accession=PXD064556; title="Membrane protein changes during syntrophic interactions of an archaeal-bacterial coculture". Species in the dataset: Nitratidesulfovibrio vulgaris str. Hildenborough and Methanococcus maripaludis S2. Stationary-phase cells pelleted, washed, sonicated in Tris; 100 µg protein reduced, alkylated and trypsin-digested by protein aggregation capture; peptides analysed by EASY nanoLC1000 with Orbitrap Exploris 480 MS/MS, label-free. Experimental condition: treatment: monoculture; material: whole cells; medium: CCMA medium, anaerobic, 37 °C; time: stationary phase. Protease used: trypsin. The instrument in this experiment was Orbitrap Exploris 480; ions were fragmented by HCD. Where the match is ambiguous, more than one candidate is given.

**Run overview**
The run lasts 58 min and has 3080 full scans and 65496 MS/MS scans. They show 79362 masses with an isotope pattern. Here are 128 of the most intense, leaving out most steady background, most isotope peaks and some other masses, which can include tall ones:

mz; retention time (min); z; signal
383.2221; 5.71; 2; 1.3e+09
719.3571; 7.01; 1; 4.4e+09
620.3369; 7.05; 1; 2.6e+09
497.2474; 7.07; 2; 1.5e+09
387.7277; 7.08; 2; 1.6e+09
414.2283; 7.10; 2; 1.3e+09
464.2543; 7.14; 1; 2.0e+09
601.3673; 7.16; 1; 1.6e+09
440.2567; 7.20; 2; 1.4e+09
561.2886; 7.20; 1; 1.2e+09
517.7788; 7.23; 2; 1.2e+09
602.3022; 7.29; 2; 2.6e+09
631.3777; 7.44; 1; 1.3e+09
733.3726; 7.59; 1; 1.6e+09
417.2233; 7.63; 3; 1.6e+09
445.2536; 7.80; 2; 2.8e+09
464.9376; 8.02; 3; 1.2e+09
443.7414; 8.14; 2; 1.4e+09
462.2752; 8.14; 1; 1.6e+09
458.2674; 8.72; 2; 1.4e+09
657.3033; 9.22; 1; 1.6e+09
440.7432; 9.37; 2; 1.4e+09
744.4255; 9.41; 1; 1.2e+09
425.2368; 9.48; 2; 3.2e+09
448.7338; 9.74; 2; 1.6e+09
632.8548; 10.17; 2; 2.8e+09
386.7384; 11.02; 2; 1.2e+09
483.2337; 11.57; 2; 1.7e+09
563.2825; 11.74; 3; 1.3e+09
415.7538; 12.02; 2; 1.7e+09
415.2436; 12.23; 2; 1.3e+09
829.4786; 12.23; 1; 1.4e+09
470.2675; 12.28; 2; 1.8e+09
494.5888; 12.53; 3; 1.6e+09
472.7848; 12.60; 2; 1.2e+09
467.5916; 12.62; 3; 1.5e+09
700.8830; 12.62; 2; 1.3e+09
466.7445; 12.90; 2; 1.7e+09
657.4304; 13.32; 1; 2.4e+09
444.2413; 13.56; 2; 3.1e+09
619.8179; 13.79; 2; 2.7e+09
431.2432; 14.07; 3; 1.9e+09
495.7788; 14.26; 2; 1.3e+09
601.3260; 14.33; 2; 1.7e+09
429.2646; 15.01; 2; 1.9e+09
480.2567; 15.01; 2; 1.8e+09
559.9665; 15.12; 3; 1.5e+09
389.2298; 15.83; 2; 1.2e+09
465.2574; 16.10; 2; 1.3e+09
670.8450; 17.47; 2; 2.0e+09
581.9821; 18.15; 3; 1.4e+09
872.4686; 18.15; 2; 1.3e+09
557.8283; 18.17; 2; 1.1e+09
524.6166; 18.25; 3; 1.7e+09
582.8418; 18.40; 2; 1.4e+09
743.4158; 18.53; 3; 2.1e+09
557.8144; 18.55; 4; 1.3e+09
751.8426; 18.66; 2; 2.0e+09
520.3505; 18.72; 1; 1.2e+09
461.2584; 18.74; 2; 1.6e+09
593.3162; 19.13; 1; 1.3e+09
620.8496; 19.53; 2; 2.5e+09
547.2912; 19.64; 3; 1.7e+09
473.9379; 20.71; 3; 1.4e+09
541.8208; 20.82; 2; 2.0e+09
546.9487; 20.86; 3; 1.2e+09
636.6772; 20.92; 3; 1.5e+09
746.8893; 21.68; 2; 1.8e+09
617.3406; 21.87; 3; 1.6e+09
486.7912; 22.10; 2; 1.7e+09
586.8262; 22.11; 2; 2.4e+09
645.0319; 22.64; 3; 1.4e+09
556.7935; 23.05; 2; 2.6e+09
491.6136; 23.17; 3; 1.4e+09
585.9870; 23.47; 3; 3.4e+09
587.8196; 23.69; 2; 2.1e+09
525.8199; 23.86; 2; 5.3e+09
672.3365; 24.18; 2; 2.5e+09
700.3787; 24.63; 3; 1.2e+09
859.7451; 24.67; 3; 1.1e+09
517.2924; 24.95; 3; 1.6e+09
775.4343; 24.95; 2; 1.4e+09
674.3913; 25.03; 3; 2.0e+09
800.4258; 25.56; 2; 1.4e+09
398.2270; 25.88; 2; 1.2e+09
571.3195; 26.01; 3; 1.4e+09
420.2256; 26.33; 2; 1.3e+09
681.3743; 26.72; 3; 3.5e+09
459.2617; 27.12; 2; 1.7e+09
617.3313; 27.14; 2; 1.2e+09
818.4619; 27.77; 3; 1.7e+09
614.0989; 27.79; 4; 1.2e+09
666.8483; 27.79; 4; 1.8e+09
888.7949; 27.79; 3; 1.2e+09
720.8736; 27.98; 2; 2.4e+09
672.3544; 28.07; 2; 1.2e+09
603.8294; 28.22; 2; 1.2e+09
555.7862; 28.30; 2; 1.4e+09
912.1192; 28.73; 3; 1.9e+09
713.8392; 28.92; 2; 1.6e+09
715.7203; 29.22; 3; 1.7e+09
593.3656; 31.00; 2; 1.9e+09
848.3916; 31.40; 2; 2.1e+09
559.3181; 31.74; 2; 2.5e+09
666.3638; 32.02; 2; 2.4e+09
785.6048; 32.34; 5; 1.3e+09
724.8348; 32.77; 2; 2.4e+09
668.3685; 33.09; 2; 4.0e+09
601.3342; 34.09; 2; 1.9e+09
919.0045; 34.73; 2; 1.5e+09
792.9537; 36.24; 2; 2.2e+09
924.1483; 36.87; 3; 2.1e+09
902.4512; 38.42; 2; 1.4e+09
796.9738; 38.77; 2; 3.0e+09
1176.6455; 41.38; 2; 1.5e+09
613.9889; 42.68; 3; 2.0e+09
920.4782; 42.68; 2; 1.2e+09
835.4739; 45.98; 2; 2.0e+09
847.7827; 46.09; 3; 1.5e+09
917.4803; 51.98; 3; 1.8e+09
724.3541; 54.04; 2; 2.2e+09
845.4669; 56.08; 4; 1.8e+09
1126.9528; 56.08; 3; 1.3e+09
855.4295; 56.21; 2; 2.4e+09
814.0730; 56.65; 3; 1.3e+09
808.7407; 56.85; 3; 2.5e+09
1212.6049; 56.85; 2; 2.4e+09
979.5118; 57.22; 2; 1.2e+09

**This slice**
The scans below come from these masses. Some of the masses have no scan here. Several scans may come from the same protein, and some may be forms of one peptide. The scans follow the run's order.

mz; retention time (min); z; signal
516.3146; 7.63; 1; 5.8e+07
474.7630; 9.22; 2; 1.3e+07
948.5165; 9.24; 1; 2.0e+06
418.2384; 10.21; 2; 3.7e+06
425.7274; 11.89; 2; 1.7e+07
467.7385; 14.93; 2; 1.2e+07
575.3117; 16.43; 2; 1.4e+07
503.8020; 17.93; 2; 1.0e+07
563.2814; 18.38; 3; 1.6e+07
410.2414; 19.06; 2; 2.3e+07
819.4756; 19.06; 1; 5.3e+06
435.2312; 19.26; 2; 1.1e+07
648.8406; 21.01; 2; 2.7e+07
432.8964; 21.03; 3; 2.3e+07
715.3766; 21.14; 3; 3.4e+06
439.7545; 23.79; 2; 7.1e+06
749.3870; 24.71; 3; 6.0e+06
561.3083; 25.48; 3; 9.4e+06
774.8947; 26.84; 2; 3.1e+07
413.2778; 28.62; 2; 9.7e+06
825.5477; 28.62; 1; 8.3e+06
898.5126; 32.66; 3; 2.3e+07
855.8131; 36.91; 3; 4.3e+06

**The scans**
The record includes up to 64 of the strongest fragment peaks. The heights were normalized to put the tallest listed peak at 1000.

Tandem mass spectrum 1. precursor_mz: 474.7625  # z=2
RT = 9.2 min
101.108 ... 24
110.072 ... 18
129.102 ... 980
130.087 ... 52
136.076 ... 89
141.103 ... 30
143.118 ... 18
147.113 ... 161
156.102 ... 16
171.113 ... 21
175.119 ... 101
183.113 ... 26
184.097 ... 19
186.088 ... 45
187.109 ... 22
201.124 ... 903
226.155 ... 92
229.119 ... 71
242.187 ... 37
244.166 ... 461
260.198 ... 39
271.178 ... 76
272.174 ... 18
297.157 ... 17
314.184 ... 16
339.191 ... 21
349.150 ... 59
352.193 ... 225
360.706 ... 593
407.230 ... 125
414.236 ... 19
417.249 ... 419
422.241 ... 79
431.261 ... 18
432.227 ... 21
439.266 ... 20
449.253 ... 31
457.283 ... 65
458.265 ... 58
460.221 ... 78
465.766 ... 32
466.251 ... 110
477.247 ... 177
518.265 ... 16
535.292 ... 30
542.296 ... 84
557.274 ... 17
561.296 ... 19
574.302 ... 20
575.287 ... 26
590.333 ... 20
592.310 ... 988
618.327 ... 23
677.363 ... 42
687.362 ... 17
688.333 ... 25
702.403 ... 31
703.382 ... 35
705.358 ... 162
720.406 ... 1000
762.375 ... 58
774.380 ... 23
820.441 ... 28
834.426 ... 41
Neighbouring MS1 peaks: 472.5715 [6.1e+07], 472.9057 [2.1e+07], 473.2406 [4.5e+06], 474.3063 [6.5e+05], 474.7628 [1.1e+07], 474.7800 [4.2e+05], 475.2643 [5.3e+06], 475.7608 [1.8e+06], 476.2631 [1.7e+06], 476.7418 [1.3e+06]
Annotated peaks:
147.113  y1
244.166  y2
407.230  y3
535.292  y4
592.310  y5
720.406  y6
360.706  y6++
417.249  y7++
229.119  b2
414.236  b4
542.296  b5
705.358  b6
129.102  y1-H2O
130.087  y1-NH3
226.155  y2-H2O
518.265  y4-NH3
575.287  y5-NH3
703.382  y6-NH3
352.193  y6-NH3++
688.333  b6-NH3
201.124  a2
677.363  a6
466.251  precursor-NH3++
186.088  int. GQ
242.187  int. IK
314.184  int. KGQ
349.150  int. GQY
477.247  int. KGQY
101.108  imm. K
136.076  imm. Y
Top candidate: DIKGQYPK, 99%

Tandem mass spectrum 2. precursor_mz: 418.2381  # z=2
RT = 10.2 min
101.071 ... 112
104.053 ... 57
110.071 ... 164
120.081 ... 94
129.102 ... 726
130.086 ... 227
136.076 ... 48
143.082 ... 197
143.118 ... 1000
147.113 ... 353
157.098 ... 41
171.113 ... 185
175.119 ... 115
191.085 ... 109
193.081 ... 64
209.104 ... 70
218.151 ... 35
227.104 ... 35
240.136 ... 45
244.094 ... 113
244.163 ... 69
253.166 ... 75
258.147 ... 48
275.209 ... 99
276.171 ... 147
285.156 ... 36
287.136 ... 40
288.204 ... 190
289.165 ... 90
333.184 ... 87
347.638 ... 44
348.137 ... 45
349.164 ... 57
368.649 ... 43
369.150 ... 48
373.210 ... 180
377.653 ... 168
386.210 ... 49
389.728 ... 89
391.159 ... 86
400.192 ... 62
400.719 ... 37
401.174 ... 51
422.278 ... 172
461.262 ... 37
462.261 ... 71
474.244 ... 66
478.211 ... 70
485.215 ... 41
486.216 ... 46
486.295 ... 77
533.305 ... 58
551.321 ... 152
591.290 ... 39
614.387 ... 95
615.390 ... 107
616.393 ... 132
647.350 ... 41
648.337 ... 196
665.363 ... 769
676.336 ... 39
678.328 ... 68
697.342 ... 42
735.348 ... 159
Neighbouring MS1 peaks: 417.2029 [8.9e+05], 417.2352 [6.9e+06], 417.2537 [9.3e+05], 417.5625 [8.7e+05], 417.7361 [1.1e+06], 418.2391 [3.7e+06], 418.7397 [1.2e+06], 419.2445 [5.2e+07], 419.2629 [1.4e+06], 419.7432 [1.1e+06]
Annotated peaks:
147.113  y1
275.209  y2
422.278  y3
551.321  y4
665.363  y5
333.184  y5++
389.728  y6++
171.113  b2
285.156  b3
129.102  y1-H2O
130.086  y1-NH3
533.305  y4-H2O
647.350  y5-H2O
648.337  y5-NH3
143.118  a2
244.094  int. NE
276.171  int. FK
391.159  int. NEF
120.081  imm. F
Top candidate: GLNEFKK, 95%

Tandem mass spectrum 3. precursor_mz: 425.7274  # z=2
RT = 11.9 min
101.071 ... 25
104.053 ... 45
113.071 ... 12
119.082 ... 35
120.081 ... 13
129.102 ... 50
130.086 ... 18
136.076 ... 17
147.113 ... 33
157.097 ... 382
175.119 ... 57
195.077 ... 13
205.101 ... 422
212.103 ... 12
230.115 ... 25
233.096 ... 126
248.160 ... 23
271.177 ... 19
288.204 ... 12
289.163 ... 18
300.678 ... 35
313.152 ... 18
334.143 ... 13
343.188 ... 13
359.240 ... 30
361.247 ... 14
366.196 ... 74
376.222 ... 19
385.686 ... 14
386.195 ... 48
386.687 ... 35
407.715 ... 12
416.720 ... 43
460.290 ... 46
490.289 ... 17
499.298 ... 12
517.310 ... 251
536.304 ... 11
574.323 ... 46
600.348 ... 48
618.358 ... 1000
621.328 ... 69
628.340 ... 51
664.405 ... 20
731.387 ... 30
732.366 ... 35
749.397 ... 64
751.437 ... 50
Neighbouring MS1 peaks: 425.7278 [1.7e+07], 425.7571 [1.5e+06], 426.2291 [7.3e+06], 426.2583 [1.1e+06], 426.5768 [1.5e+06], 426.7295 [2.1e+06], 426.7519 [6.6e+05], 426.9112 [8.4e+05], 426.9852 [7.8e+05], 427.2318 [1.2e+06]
Annotated peaks:
175.119  y1
288.204  y2
359.240  y3
460.290  y4
517.310  y5
618.358  y6
749.397  y7
233.096  b2
334.143  b3
271.177  y2-NH3
499.298  y5-H2O
600.348  y6-H2O
300.678  y6-H2O++
731.387  y7-H2O
732.366  y7-NH3
366.196  y7-H2O++
205.101  a2
416.720  precursor-H2O++
212.103  int. GTA-H2O
230.115  int. GTA
104.053  imm. M
Top candidate: TMTGTALR, 99%

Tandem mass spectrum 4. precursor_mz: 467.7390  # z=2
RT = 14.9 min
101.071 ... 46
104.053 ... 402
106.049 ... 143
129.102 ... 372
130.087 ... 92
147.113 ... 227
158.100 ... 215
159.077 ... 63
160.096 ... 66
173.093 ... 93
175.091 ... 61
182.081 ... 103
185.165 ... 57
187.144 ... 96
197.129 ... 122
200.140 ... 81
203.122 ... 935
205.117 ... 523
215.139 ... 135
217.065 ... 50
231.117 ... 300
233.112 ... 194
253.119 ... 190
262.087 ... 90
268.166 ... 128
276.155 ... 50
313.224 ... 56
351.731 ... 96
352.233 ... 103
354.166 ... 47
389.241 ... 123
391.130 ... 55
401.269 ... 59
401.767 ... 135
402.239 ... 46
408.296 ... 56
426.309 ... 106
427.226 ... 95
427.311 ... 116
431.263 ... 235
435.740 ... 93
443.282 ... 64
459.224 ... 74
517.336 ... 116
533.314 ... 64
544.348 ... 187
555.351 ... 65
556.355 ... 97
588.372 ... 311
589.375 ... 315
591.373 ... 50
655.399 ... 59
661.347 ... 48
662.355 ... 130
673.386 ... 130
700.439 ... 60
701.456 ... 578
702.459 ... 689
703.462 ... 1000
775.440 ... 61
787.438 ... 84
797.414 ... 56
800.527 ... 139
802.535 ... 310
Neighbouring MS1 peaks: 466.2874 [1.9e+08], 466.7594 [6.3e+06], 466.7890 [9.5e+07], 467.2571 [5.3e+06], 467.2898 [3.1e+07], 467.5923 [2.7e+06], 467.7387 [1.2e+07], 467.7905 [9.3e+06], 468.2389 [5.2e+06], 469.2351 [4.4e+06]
Annotated peaks:
147.113  y1
431.263  y4
544.348  y5
673.386  y6
787.438  y7
262.087  b2
391.130  b3
129.102  y1-H2O
130.087  y1-NH3
435.740  precursor-CH4SO++
459.224  precursor-NH3++
104.053  imm. M
Top candidate: M(+15.99)NELGNLK, 90%

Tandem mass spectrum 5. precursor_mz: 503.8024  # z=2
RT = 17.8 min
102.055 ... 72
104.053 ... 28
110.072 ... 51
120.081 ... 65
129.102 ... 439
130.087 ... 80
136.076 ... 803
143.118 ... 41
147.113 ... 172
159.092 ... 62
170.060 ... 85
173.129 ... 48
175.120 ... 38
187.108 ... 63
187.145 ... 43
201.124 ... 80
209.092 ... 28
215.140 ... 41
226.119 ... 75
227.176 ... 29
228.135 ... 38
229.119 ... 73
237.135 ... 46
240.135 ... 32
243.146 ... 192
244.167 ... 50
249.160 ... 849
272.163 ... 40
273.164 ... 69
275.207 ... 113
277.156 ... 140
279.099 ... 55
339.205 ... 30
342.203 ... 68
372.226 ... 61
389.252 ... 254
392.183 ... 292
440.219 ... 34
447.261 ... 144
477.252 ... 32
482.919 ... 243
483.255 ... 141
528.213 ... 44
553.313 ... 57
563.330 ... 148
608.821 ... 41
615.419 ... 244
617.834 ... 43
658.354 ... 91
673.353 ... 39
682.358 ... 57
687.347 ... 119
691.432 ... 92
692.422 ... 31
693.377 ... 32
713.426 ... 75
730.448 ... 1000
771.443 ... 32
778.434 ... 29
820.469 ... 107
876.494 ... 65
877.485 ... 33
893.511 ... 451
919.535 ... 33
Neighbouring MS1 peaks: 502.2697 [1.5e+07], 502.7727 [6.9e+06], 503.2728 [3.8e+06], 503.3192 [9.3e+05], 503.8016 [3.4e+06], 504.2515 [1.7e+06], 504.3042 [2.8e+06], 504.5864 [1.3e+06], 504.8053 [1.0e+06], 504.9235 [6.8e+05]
Annotated peaks:
147.113  y1
275.207  y2
389.252  y3
615.419  y5
730.448  y6
893.511  y7
447.261  y7++
277.156  b2
392.183  b3
129.102  y1-H2O
130.087  y1-NH3
372.226  y3-NH3
713.426  y6-NH3
249.160  a2
201.124  int. DL-CO
227.176  int. LI
228.135  int. IN
229.119  int. DL
243.146  int. NK
279.099  int. YD
342.203  int. DLI
136.076  imm. Y
Top candidate: LYDLINKK, 85%
Probably mixed in: M(+15.99)EEWVEKYRPK (3+), giving y2 244.167, y4 563.330, y5 691.432, y6 820.469, y7 919.535

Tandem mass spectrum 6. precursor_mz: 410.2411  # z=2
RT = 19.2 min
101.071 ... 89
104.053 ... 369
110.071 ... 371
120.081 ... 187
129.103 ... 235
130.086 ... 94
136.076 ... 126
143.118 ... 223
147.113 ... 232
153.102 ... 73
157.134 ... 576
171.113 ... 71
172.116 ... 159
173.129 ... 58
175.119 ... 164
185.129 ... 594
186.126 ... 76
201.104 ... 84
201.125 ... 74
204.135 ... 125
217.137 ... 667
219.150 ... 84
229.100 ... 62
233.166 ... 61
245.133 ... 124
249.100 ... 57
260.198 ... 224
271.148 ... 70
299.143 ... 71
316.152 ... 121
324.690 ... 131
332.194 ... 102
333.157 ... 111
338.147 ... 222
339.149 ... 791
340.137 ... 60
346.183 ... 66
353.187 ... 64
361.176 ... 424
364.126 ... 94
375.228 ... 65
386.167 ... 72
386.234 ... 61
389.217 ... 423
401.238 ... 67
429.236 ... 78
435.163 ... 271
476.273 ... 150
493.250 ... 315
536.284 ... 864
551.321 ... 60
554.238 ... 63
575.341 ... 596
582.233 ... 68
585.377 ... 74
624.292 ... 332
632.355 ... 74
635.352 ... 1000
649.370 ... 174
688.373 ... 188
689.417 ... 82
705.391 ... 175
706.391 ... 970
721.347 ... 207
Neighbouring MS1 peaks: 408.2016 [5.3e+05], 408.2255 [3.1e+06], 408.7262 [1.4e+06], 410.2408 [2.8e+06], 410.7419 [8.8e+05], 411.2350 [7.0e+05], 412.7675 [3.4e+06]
Annotated peaks:
147.113  y1
204.135  y2
332.194  y3
389.217  y4
536.284  y5
635.352  y6
706.391  y7
185.129  b2
129.103  y1-H2O
130.086  y1-NH3
157.134  a2
401.238  precursor-H2O++
333.157  int. FGQ
101.071  imm. Q
120.081  imm. F
Top candidate: IAVFGQGK, 99%
Probably mixed in: VPMFGNR (2+), giving y1 175.119, y3 346.183, y4 493.250, y5 624.292, y6 721.347

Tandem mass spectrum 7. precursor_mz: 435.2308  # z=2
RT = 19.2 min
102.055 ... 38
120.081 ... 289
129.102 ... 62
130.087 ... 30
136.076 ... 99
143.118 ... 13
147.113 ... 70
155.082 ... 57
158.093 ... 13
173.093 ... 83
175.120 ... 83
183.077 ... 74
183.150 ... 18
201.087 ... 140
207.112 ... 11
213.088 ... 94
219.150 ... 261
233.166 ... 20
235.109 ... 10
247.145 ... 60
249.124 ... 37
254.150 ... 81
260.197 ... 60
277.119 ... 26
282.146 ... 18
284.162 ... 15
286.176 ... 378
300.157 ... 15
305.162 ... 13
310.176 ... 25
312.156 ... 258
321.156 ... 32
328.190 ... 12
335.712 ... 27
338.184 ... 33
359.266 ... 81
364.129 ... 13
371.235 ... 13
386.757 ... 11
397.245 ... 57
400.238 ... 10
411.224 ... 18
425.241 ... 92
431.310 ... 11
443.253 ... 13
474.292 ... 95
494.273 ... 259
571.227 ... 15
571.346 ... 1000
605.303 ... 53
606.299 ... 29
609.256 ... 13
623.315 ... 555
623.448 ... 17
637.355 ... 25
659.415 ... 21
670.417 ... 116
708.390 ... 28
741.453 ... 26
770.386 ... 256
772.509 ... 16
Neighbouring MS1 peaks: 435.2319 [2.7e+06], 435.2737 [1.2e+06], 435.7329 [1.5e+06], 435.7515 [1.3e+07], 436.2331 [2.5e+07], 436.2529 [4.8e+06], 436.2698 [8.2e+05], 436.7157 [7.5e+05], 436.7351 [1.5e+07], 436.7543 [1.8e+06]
Annotated peaks:
175.120  y1
338.184  y2
494.273  y4
623.315  y5
770.386  y6
247.145  b2
158.093  y1-NH3
321.156  y2-NH3
605.303  y5-H2O
219.150  a2
249.124  int. FE-CO
277.119  int. FE
102.055  imm. E
120.081  imm. F
136.076  imm. Y
Top candidate: VFEGVYR, 99%
Probably mixed in: EAVPDVIK (2+), giving y1 147.113, b2 201.087, y2 260.197, b3 300.157, y3 359.266, y4 474.292, y5 571.346, y6 670.417, y7 741.453

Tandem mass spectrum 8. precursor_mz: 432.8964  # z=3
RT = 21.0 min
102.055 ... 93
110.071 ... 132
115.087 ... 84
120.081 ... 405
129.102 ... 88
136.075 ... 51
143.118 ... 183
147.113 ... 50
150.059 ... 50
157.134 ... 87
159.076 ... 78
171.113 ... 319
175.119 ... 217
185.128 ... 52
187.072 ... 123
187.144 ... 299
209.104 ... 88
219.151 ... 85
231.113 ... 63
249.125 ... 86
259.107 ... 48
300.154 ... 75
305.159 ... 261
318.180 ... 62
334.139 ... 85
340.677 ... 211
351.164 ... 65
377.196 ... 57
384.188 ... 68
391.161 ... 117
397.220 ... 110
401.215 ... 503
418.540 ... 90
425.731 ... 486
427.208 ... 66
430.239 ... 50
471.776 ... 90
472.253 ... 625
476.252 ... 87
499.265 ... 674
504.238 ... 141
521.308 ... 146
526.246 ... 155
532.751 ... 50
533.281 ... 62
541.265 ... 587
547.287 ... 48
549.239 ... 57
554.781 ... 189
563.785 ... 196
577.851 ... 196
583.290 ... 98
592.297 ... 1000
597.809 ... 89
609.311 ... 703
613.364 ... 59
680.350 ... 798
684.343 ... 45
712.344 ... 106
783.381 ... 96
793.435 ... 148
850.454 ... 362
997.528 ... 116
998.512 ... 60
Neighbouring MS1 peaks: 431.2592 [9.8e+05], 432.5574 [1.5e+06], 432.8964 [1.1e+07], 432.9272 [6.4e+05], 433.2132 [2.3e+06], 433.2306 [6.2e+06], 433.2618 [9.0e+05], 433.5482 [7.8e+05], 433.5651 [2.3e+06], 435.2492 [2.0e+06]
Annotated peaks:
175.119  y1
401.215  y3
472.253  y4
609.311  y5
305.159  y5++
680.350  y6
340.677  y6++
793.435  y7
397.220  y7++
850.454  y8
425.731  y8++
997.528  y9
499.265  y9++
563.785  y10++
592.297  y11++
171.113  b2
300.154  b3
384.188  y3-NH3
554.781  y10-H2O++
583.290  y11-H2O++
143.118  a2
157.134  int. LA-CO
159.076  int. GE-CO
185.128  int. LA
187.072  int. GE
209.104  int. AH
318.180  int. FGL
334.139  int. GEF
377.196  int. AHAP
391.161  int. GEFG
102.055  imm. E
110.071  imm. H
120.081  imm. F
Top candidate: LGEFGLAHAPER, 99%

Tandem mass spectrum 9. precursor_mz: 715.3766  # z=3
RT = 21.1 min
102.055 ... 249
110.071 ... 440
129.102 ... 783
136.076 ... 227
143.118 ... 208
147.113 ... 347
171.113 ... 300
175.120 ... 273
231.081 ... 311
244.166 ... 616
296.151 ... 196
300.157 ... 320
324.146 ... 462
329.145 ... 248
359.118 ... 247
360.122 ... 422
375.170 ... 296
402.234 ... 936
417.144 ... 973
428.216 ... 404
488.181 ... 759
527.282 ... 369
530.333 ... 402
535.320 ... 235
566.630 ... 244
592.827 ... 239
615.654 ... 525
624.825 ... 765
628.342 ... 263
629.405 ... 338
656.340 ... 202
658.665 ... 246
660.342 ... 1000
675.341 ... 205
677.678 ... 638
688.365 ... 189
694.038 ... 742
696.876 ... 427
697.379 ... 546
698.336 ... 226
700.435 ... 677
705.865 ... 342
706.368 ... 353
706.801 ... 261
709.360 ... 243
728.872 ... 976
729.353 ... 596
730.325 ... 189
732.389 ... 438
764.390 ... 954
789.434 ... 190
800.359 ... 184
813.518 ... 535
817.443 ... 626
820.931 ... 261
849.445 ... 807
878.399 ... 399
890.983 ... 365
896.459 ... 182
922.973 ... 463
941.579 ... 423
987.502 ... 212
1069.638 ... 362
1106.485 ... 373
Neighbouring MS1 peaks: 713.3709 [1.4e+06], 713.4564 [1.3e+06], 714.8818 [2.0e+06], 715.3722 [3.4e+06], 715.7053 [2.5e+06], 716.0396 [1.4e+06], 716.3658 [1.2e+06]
Relative to scan 8, the neutral mass is about 847.44 Da heavier. The peaks in common include that scan's b2, b3 and y1. Shifted by that mass, divided by the ion's charge: scan 8's y5++ to 728.872 (y13++ here), y6++ to 764.390 (y14++ here), y7++ to 820.931 (y15++ here), y8++ to 849.445 (y16++ here), y9++ to 922.973 (y17++ here).
Annotated peaks:
175.120  y1
624.825  y11++
660.342  y12++
728.872  y13++
764.390  y14++
820.931  y15++
849.445  y16++
922.973  y17++
615.654  y17+++
987.502  y18++
658.665  y18+++
677.678  y19+++
171.113  b2
300.157  b3
688.365  b7
896.459  b9
592.827  y11-CH4SO++
628.342  y12-CH4SO++
696.876  y13-CH4SO++
732.389  y14-CH4SO++
817.443  y16-CH4SO++
890.983  y17-CH4SO++
143.118  a2
694.038  precursor-CH4SO+++
709.360  precursor-H2O+++
102.055  imm. E
110.071  imm. H
697.379  y13-CH4SO++ 13C
Top candidate: LGEFGLAHAPERTM(+15.99)TGTALR, 90%

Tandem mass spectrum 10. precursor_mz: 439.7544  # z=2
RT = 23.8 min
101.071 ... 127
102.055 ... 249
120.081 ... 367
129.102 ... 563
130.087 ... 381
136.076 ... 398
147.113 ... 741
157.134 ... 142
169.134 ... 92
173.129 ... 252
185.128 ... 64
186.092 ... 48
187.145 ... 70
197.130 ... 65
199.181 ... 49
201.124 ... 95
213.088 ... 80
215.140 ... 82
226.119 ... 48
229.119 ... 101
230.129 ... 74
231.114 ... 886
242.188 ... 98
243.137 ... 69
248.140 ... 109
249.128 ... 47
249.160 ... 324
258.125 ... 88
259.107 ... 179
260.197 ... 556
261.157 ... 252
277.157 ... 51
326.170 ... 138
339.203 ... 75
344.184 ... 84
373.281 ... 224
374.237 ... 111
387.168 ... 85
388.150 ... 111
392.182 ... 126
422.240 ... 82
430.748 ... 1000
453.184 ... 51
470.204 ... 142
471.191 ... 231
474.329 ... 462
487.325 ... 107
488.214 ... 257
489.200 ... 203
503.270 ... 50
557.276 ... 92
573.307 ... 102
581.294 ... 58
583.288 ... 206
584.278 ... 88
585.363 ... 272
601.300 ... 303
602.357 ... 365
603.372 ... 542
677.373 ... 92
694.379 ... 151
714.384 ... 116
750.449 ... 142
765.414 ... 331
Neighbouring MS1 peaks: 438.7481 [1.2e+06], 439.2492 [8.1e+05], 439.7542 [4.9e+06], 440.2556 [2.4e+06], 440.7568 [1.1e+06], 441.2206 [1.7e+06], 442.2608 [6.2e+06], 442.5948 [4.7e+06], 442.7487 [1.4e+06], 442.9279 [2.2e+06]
Compared with scan 5, this peptide measures about 128.10 Da lighter. Shared peaks include that scan's b2, b3 and y1. Shifted by that mass: scan 5's y3 to 261.157 (y2 here), y5 to 487.325 (y4 here), y6 to 602.357 (y5 here), y7 to 765.414 (y6 here).
Annotated peaks:
147.113  y1
261.157  y2
374.237  y3
487.325  y4
602.357  y5
765.414  y6
277.157  b2
392.182  b3
129.102  y1-H2O
130.087  y1-NH3
714.384  b6-H2O
249.160  a2
430.748  precursor-H2O++
136.076  imm. Y
Top candidate: LYDLINK, 90% / QFETILK, 5%

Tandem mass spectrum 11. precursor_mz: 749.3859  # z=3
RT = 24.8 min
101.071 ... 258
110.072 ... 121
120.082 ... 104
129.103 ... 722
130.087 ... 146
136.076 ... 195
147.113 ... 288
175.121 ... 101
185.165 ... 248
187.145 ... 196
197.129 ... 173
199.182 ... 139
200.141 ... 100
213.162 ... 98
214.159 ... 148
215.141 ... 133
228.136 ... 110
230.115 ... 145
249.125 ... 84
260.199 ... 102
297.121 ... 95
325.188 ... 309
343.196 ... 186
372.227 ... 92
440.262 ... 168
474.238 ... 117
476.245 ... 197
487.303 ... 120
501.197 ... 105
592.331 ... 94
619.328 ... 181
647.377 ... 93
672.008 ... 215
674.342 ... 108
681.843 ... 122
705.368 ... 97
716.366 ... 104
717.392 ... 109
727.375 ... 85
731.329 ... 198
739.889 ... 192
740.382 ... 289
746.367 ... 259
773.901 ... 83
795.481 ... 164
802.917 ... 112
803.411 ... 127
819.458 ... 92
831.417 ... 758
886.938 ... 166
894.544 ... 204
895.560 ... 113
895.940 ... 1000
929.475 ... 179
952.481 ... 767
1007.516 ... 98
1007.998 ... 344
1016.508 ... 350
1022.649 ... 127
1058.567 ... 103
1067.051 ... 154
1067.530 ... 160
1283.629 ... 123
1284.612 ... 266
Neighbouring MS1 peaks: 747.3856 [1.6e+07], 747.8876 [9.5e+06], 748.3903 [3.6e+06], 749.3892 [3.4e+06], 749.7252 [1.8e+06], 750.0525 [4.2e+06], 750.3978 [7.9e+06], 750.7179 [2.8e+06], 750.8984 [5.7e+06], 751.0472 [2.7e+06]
Annotated peaks:
147.113  y1
476.245  y5
717.392  y7
929.475  y9
681.843  y12++
746.367  y13++
802.917  y14++
831.417  y15++
895.940  y16++
952.481  y17++
1016.508  y18++
1067.051  y19++
215.141  b2
343.196  b3
129.103  y1-H2O
130.087  y1-NH3
230.115  y5-NH3++
886.938  y16-H2O++
1007.516  y18-H2O++
1007.998  y18-NH3++
197.129  b2-H2O
325.188  b3-H2O
187.145  a2
101.071  imm. Q
136.076  imm. Y
Top candidate: LTQIEGLENRYPDQISGGQK, 99%

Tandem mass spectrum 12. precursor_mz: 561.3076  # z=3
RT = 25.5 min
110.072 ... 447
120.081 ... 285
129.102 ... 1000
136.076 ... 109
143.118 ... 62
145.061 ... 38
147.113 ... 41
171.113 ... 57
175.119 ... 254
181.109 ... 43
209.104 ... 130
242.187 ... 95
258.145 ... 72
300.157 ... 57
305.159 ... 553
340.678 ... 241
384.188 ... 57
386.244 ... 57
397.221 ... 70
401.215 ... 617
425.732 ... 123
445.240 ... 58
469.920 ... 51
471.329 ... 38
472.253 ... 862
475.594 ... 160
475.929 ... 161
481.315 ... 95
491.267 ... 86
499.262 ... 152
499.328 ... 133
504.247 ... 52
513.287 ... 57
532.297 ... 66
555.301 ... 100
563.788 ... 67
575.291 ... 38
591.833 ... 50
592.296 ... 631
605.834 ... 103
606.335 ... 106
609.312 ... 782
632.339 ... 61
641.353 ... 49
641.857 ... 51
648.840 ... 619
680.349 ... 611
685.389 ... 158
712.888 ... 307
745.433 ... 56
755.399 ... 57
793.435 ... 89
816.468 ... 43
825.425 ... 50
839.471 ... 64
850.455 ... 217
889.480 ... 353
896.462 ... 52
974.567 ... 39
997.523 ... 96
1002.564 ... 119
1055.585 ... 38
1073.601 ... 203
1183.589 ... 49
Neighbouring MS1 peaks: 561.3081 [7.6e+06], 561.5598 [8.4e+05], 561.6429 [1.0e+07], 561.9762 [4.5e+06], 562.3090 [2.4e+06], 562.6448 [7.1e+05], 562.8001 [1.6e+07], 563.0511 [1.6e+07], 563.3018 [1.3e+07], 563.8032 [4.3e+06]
Relative to scan 8, this peptide measures about 385.23 Da heavier. The peaks in common include scan 8's y7, y7++, y8, y8++, y9, y9++, y10++ and y11++. Moved by the same mass: that scan's b3 to 685.389 (b7 here).
Annotated peaks:
175.119  y1
401.215  y3
472.253  y4
609.312  y5
305.159  y5++
680.349  y6
340.678  y6++
793.435  y7
397.221  y7++
850.455  y8
425.732  y8++
997.523  y9
499.262  y9++
563.788  y10++
1183.589  y11
592.296  y11++
648.840  y12++
712.888  y13++
475.594  y13+++
513.287  y14+++
532.297  y15+++
145.061  b2
258.145  b3
386.244  b4
499.328  b5
685.389  b7
889.480  b9
445.240  b9++
1002.564  b10
1073.601  b11
605.834  b12++
641.353  b13++
384.188  y3-NH3
481.315  b5-H2O
1055.585  b11-H2O
471.329  a5
974.567  a10
555.301  precursor-H2O+++
143.118  int. GL-CO
171.113  int. GL
181.109  int. AH-CO
209.104  int. AH
242.187  int. LK
300.157  int. LGE
110.072  imm. H
120.081  imm. F
475.929  y13+++ 13C
606.335  b12++ 13C
641.857  b13++ 13C
Top candidate: SGLKLGEFGLAHAPER, 99%

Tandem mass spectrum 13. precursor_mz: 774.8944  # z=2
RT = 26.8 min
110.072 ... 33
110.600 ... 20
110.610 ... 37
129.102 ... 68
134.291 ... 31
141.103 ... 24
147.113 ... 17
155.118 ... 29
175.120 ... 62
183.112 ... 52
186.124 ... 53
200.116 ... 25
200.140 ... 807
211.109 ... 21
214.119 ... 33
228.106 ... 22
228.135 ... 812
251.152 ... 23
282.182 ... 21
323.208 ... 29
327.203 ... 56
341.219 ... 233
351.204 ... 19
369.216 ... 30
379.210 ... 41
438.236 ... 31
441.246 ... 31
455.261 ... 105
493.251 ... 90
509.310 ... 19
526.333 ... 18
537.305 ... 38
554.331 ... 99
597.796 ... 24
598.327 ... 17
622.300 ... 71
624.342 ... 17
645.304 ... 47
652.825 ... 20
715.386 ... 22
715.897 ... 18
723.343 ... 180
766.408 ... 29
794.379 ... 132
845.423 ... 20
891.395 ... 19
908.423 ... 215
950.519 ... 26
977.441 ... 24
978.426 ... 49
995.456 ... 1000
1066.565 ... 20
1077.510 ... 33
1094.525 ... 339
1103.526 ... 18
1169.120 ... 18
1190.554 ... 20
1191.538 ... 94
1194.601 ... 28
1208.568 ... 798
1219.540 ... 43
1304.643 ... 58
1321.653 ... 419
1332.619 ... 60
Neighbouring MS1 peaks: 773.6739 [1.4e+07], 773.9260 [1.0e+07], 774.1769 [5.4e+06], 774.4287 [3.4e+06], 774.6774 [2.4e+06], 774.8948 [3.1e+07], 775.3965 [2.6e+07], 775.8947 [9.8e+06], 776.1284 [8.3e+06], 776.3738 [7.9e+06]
Annotated peaks:
175.120  y1
379.210  y3
493.251  y4
622.300  y5
723.343  y6
794.379  y7
908.423  y8
995.456  y9
1094.525  y10
1208.568  y11
1321.653  y12
228.135  b2
341.219  b3
455.261  b4
554.331  b5
891.395  y8-NH3
977.441  y9-H2O
978.426  y9-NH3
1190.554  y11-H2O
1191.538  y11-NH3
211.109  b2-NH3
323.208  b3-H2O
438.236  b4-NH3
537.305  b5-NH3
624.342  b6-NH3
200.140  a2
526.333  a5
186.124  int. NV-CO
214.119  int. NV
327.203  int. INV
Top candidate: NIINVSNATENGFR, 99%

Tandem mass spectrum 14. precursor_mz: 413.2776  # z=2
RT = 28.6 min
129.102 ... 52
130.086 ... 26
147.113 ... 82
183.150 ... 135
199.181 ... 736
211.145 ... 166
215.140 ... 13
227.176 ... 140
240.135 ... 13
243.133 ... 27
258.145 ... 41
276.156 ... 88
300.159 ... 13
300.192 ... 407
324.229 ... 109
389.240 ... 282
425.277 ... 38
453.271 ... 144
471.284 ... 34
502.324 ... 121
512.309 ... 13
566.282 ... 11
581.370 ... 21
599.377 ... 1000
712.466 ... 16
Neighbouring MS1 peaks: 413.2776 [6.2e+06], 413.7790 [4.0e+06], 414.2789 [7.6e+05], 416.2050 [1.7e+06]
Annotated peaks:
147.113  y1
276.156  y2
389.240  y3
502.324  y4
599.377  y5
300.192  y5++
712.466  y6
227.176  b2
324.229  b3
129.102  y1-H2O
130.086  y1-NH3
258.145  y2-H2O
581.370  y5-H2O
199.181  a2
183.150  int. IP-CO
211.145  int. IP
215.140  int. LE-CO
243.133  int. LE
453.271  int. PILE
Top candidate: LIPILEK, 98%

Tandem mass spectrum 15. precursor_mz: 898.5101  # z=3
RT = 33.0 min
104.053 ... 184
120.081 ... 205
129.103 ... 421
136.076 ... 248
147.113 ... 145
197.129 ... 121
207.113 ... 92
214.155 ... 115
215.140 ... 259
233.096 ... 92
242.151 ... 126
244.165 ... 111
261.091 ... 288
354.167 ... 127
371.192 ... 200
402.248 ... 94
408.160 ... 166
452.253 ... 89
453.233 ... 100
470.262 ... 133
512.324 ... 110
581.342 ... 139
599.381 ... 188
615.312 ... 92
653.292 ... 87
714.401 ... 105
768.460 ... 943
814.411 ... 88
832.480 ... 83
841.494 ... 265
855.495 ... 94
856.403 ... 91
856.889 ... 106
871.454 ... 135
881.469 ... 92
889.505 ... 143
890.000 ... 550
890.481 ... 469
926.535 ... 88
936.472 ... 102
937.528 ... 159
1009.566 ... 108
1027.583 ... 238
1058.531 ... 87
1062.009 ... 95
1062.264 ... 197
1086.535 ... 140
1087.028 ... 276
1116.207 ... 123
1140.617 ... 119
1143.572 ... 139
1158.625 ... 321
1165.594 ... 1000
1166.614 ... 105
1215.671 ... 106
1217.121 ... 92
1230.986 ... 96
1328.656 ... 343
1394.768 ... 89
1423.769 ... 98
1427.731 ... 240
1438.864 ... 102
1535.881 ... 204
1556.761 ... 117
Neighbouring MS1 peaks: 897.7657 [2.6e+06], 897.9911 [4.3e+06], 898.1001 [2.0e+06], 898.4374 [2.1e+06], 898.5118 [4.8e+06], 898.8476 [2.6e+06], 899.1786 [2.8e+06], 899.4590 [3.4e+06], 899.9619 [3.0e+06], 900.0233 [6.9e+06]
Annotated peaks:
147.113  y1
599.381  y5
1438.864  y13
768.460  y14++
512.324  b5
855.495  b8
926.535  b9
1027.583  b10
1158.625  b11
129.103  y1-H2O
1009.566  b10-H2O
1140.617  b11-H2O
104.053  imm. M
Top candidate: KGNIVITEATMPPGTTEKLIPILEK, 90%
Probably mixed in: QLEVYPTEANYMLVK (2+), giving b2 242.151, b3 371.192, b4 470.262, y10 1165.594, y11 1328.656, y12 1427.731

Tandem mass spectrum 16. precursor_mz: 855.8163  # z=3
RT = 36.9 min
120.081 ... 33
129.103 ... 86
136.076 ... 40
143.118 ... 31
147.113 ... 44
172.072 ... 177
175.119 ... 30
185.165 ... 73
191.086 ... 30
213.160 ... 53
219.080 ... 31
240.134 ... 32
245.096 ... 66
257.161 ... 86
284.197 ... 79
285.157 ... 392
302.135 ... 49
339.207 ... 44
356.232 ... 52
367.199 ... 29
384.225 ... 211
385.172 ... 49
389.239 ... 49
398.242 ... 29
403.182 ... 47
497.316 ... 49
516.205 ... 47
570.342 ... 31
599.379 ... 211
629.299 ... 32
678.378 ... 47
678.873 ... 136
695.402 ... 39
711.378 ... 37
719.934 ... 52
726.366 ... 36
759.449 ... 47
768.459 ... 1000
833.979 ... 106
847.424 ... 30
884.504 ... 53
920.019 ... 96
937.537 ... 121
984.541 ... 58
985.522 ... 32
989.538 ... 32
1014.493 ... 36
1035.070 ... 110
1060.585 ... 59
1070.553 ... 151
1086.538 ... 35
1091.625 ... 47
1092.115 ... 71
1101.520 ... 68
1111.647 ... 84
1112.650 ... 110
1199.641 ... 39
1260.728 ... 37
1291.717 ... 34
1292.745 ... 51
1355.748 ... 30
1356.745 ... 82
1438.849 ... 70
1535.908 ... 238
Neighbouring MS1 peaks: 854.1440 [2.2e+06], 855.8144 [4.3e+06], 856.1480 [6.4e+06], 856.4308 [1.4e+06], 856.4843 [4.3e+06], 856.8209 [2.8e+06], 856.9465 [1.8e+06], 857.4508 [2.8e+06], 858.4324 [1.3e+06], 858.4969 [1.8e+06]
Against scan 15, the neutral mass is about 128.08 Da lighter. Shared peaks include that scan's y1, y5, y13 and y14++.
Annotated peaks:
147.113  y1
389.239  y3
599.379  y5
1438.849  y13
719.934  y13++
1535.908  y14
768.459  y14++
833.979  y15++
884.504  y16++
920.019  y17++
984.541  y18++
1035.070  y19++
172.072  b2
285.157  b3
384.225  b4
497.316  b5
129.103  y1-H2O
759.449  y14-H2O++
367.199  b4-NH3
257.161  a3
356.232  a4
185.165  int. IV-CO
213.160  int. IV
302.135  int. TEA
403.182  int. TEAT
Top candidate: GNIVITEATMPPGTTEKLIPILEK, 99%

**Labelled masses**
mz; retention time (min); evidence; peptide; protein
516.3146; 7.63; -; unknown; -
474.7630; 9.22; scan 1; DIKGQYPK; UDP-N-acetyl-D-mannosamine dehydrogenase (Q6M0B8)
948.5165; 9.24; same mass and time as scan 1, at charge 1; DIKGQYPK; UDP-N-acetyl-D-mannosamine dehydrogenase (Q6M0B8)
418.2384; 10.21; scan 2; GLNEFKK; UDP-N-acetyl-D-mannosamine dehydrogenase (Q6M0B8)
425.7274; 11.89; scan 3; TMTGTALR; UDP-N-acetyl-D-mannosamine dehydrogenase (Q6M0B8)
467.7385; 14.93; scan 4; M(+15.99)NELGNLK; UDP-N-acetyl-D-mannosamine dehydrogenase (Q6M0B8)
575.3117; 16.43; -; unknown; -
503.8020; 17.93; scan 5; LYDLINKK; UDP-N-acetyl-D-mannosamine dehydrogenase (Q6M0B8)
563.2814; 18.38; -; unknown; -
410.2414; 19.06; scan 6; IAVFGQGK; UDP-N-acetyl-D-mannosamine dehydrogenase (Q6M0B8)
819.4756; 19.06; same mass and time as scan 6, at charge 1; IAVFGQGK; UDP-N-acetyl-D-mannosamine dehydrogenase (Q6M0B8)
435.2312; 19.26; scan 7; VFEGVYR; UDP-N-acetyl-D-mannosamine dehydrogenase (Q6M0B8)
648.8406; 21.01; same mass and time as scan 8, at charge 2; LGEFGLAHAPER; UDP-N-acetyl-D-mannosamine dehydrogenase (Q6M0B8)
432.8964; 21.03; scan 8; LGEFGLAHAPER; UDP-N-acetyl-D-mannosamine dehydrogenase (Q6M0B8)
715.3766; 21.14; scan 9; LGEFGLAHAPERTM(+15.99)TGTALR; UDP-N-acetyl-D-mannosamine dehydrogenase (Q6M0B8)
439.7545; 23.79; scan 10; LYDLINK; UDP-N-acetyl-D-mannosamine dehydrogenase (Q6M0B8)
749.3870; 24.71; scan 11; LTQIEGLENRYPDQISGGQK; modC
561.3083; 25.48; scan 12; SGLKLGEFGLAHAPER; UDP-N-acetyl-D-mannosamine dehydrogenase (Q6M0B8)
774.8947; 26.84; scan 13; NIINVSNATENGFR; UDP-N-acetyl-D-mannosamine dehydrogenase (Q6M0B8)
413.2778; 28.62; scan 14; LIPILEK; UDP-N-acetyl-D-mannosamine dehydrogenase (Q6M0B8)
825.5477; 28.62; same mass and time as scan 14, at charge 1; LIPILEK; UDP-N-acetyl-D-mannosamine dehydrogenase (Q6M0B8)
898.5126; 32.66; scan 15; KGNIVITEATMPPGTTEKLIPILEK; UDP-N-acetyl-D-mannosamine dehydrogenase (Q6M0B8)
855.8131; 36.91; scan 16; GNIVITEATMPPGTTEKLIPILEK; UDP-N-acetyl-D-mannosamine dehydrogenase (Q6M0B8)

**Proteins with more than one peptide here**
- Scans 1, 2, 3, 4, 5, 6, 7, 8, 9, 10, 12, 13, 14, 15 and 16: 15 peptides of UDP-N-acetyl-D-mannosamine dehydrogenase (MMP0353, Q6M0B8). These scans cover residues 1-16, 119-175, 191-198, 214-220, 308-314 and 414-427 of its 435 residues.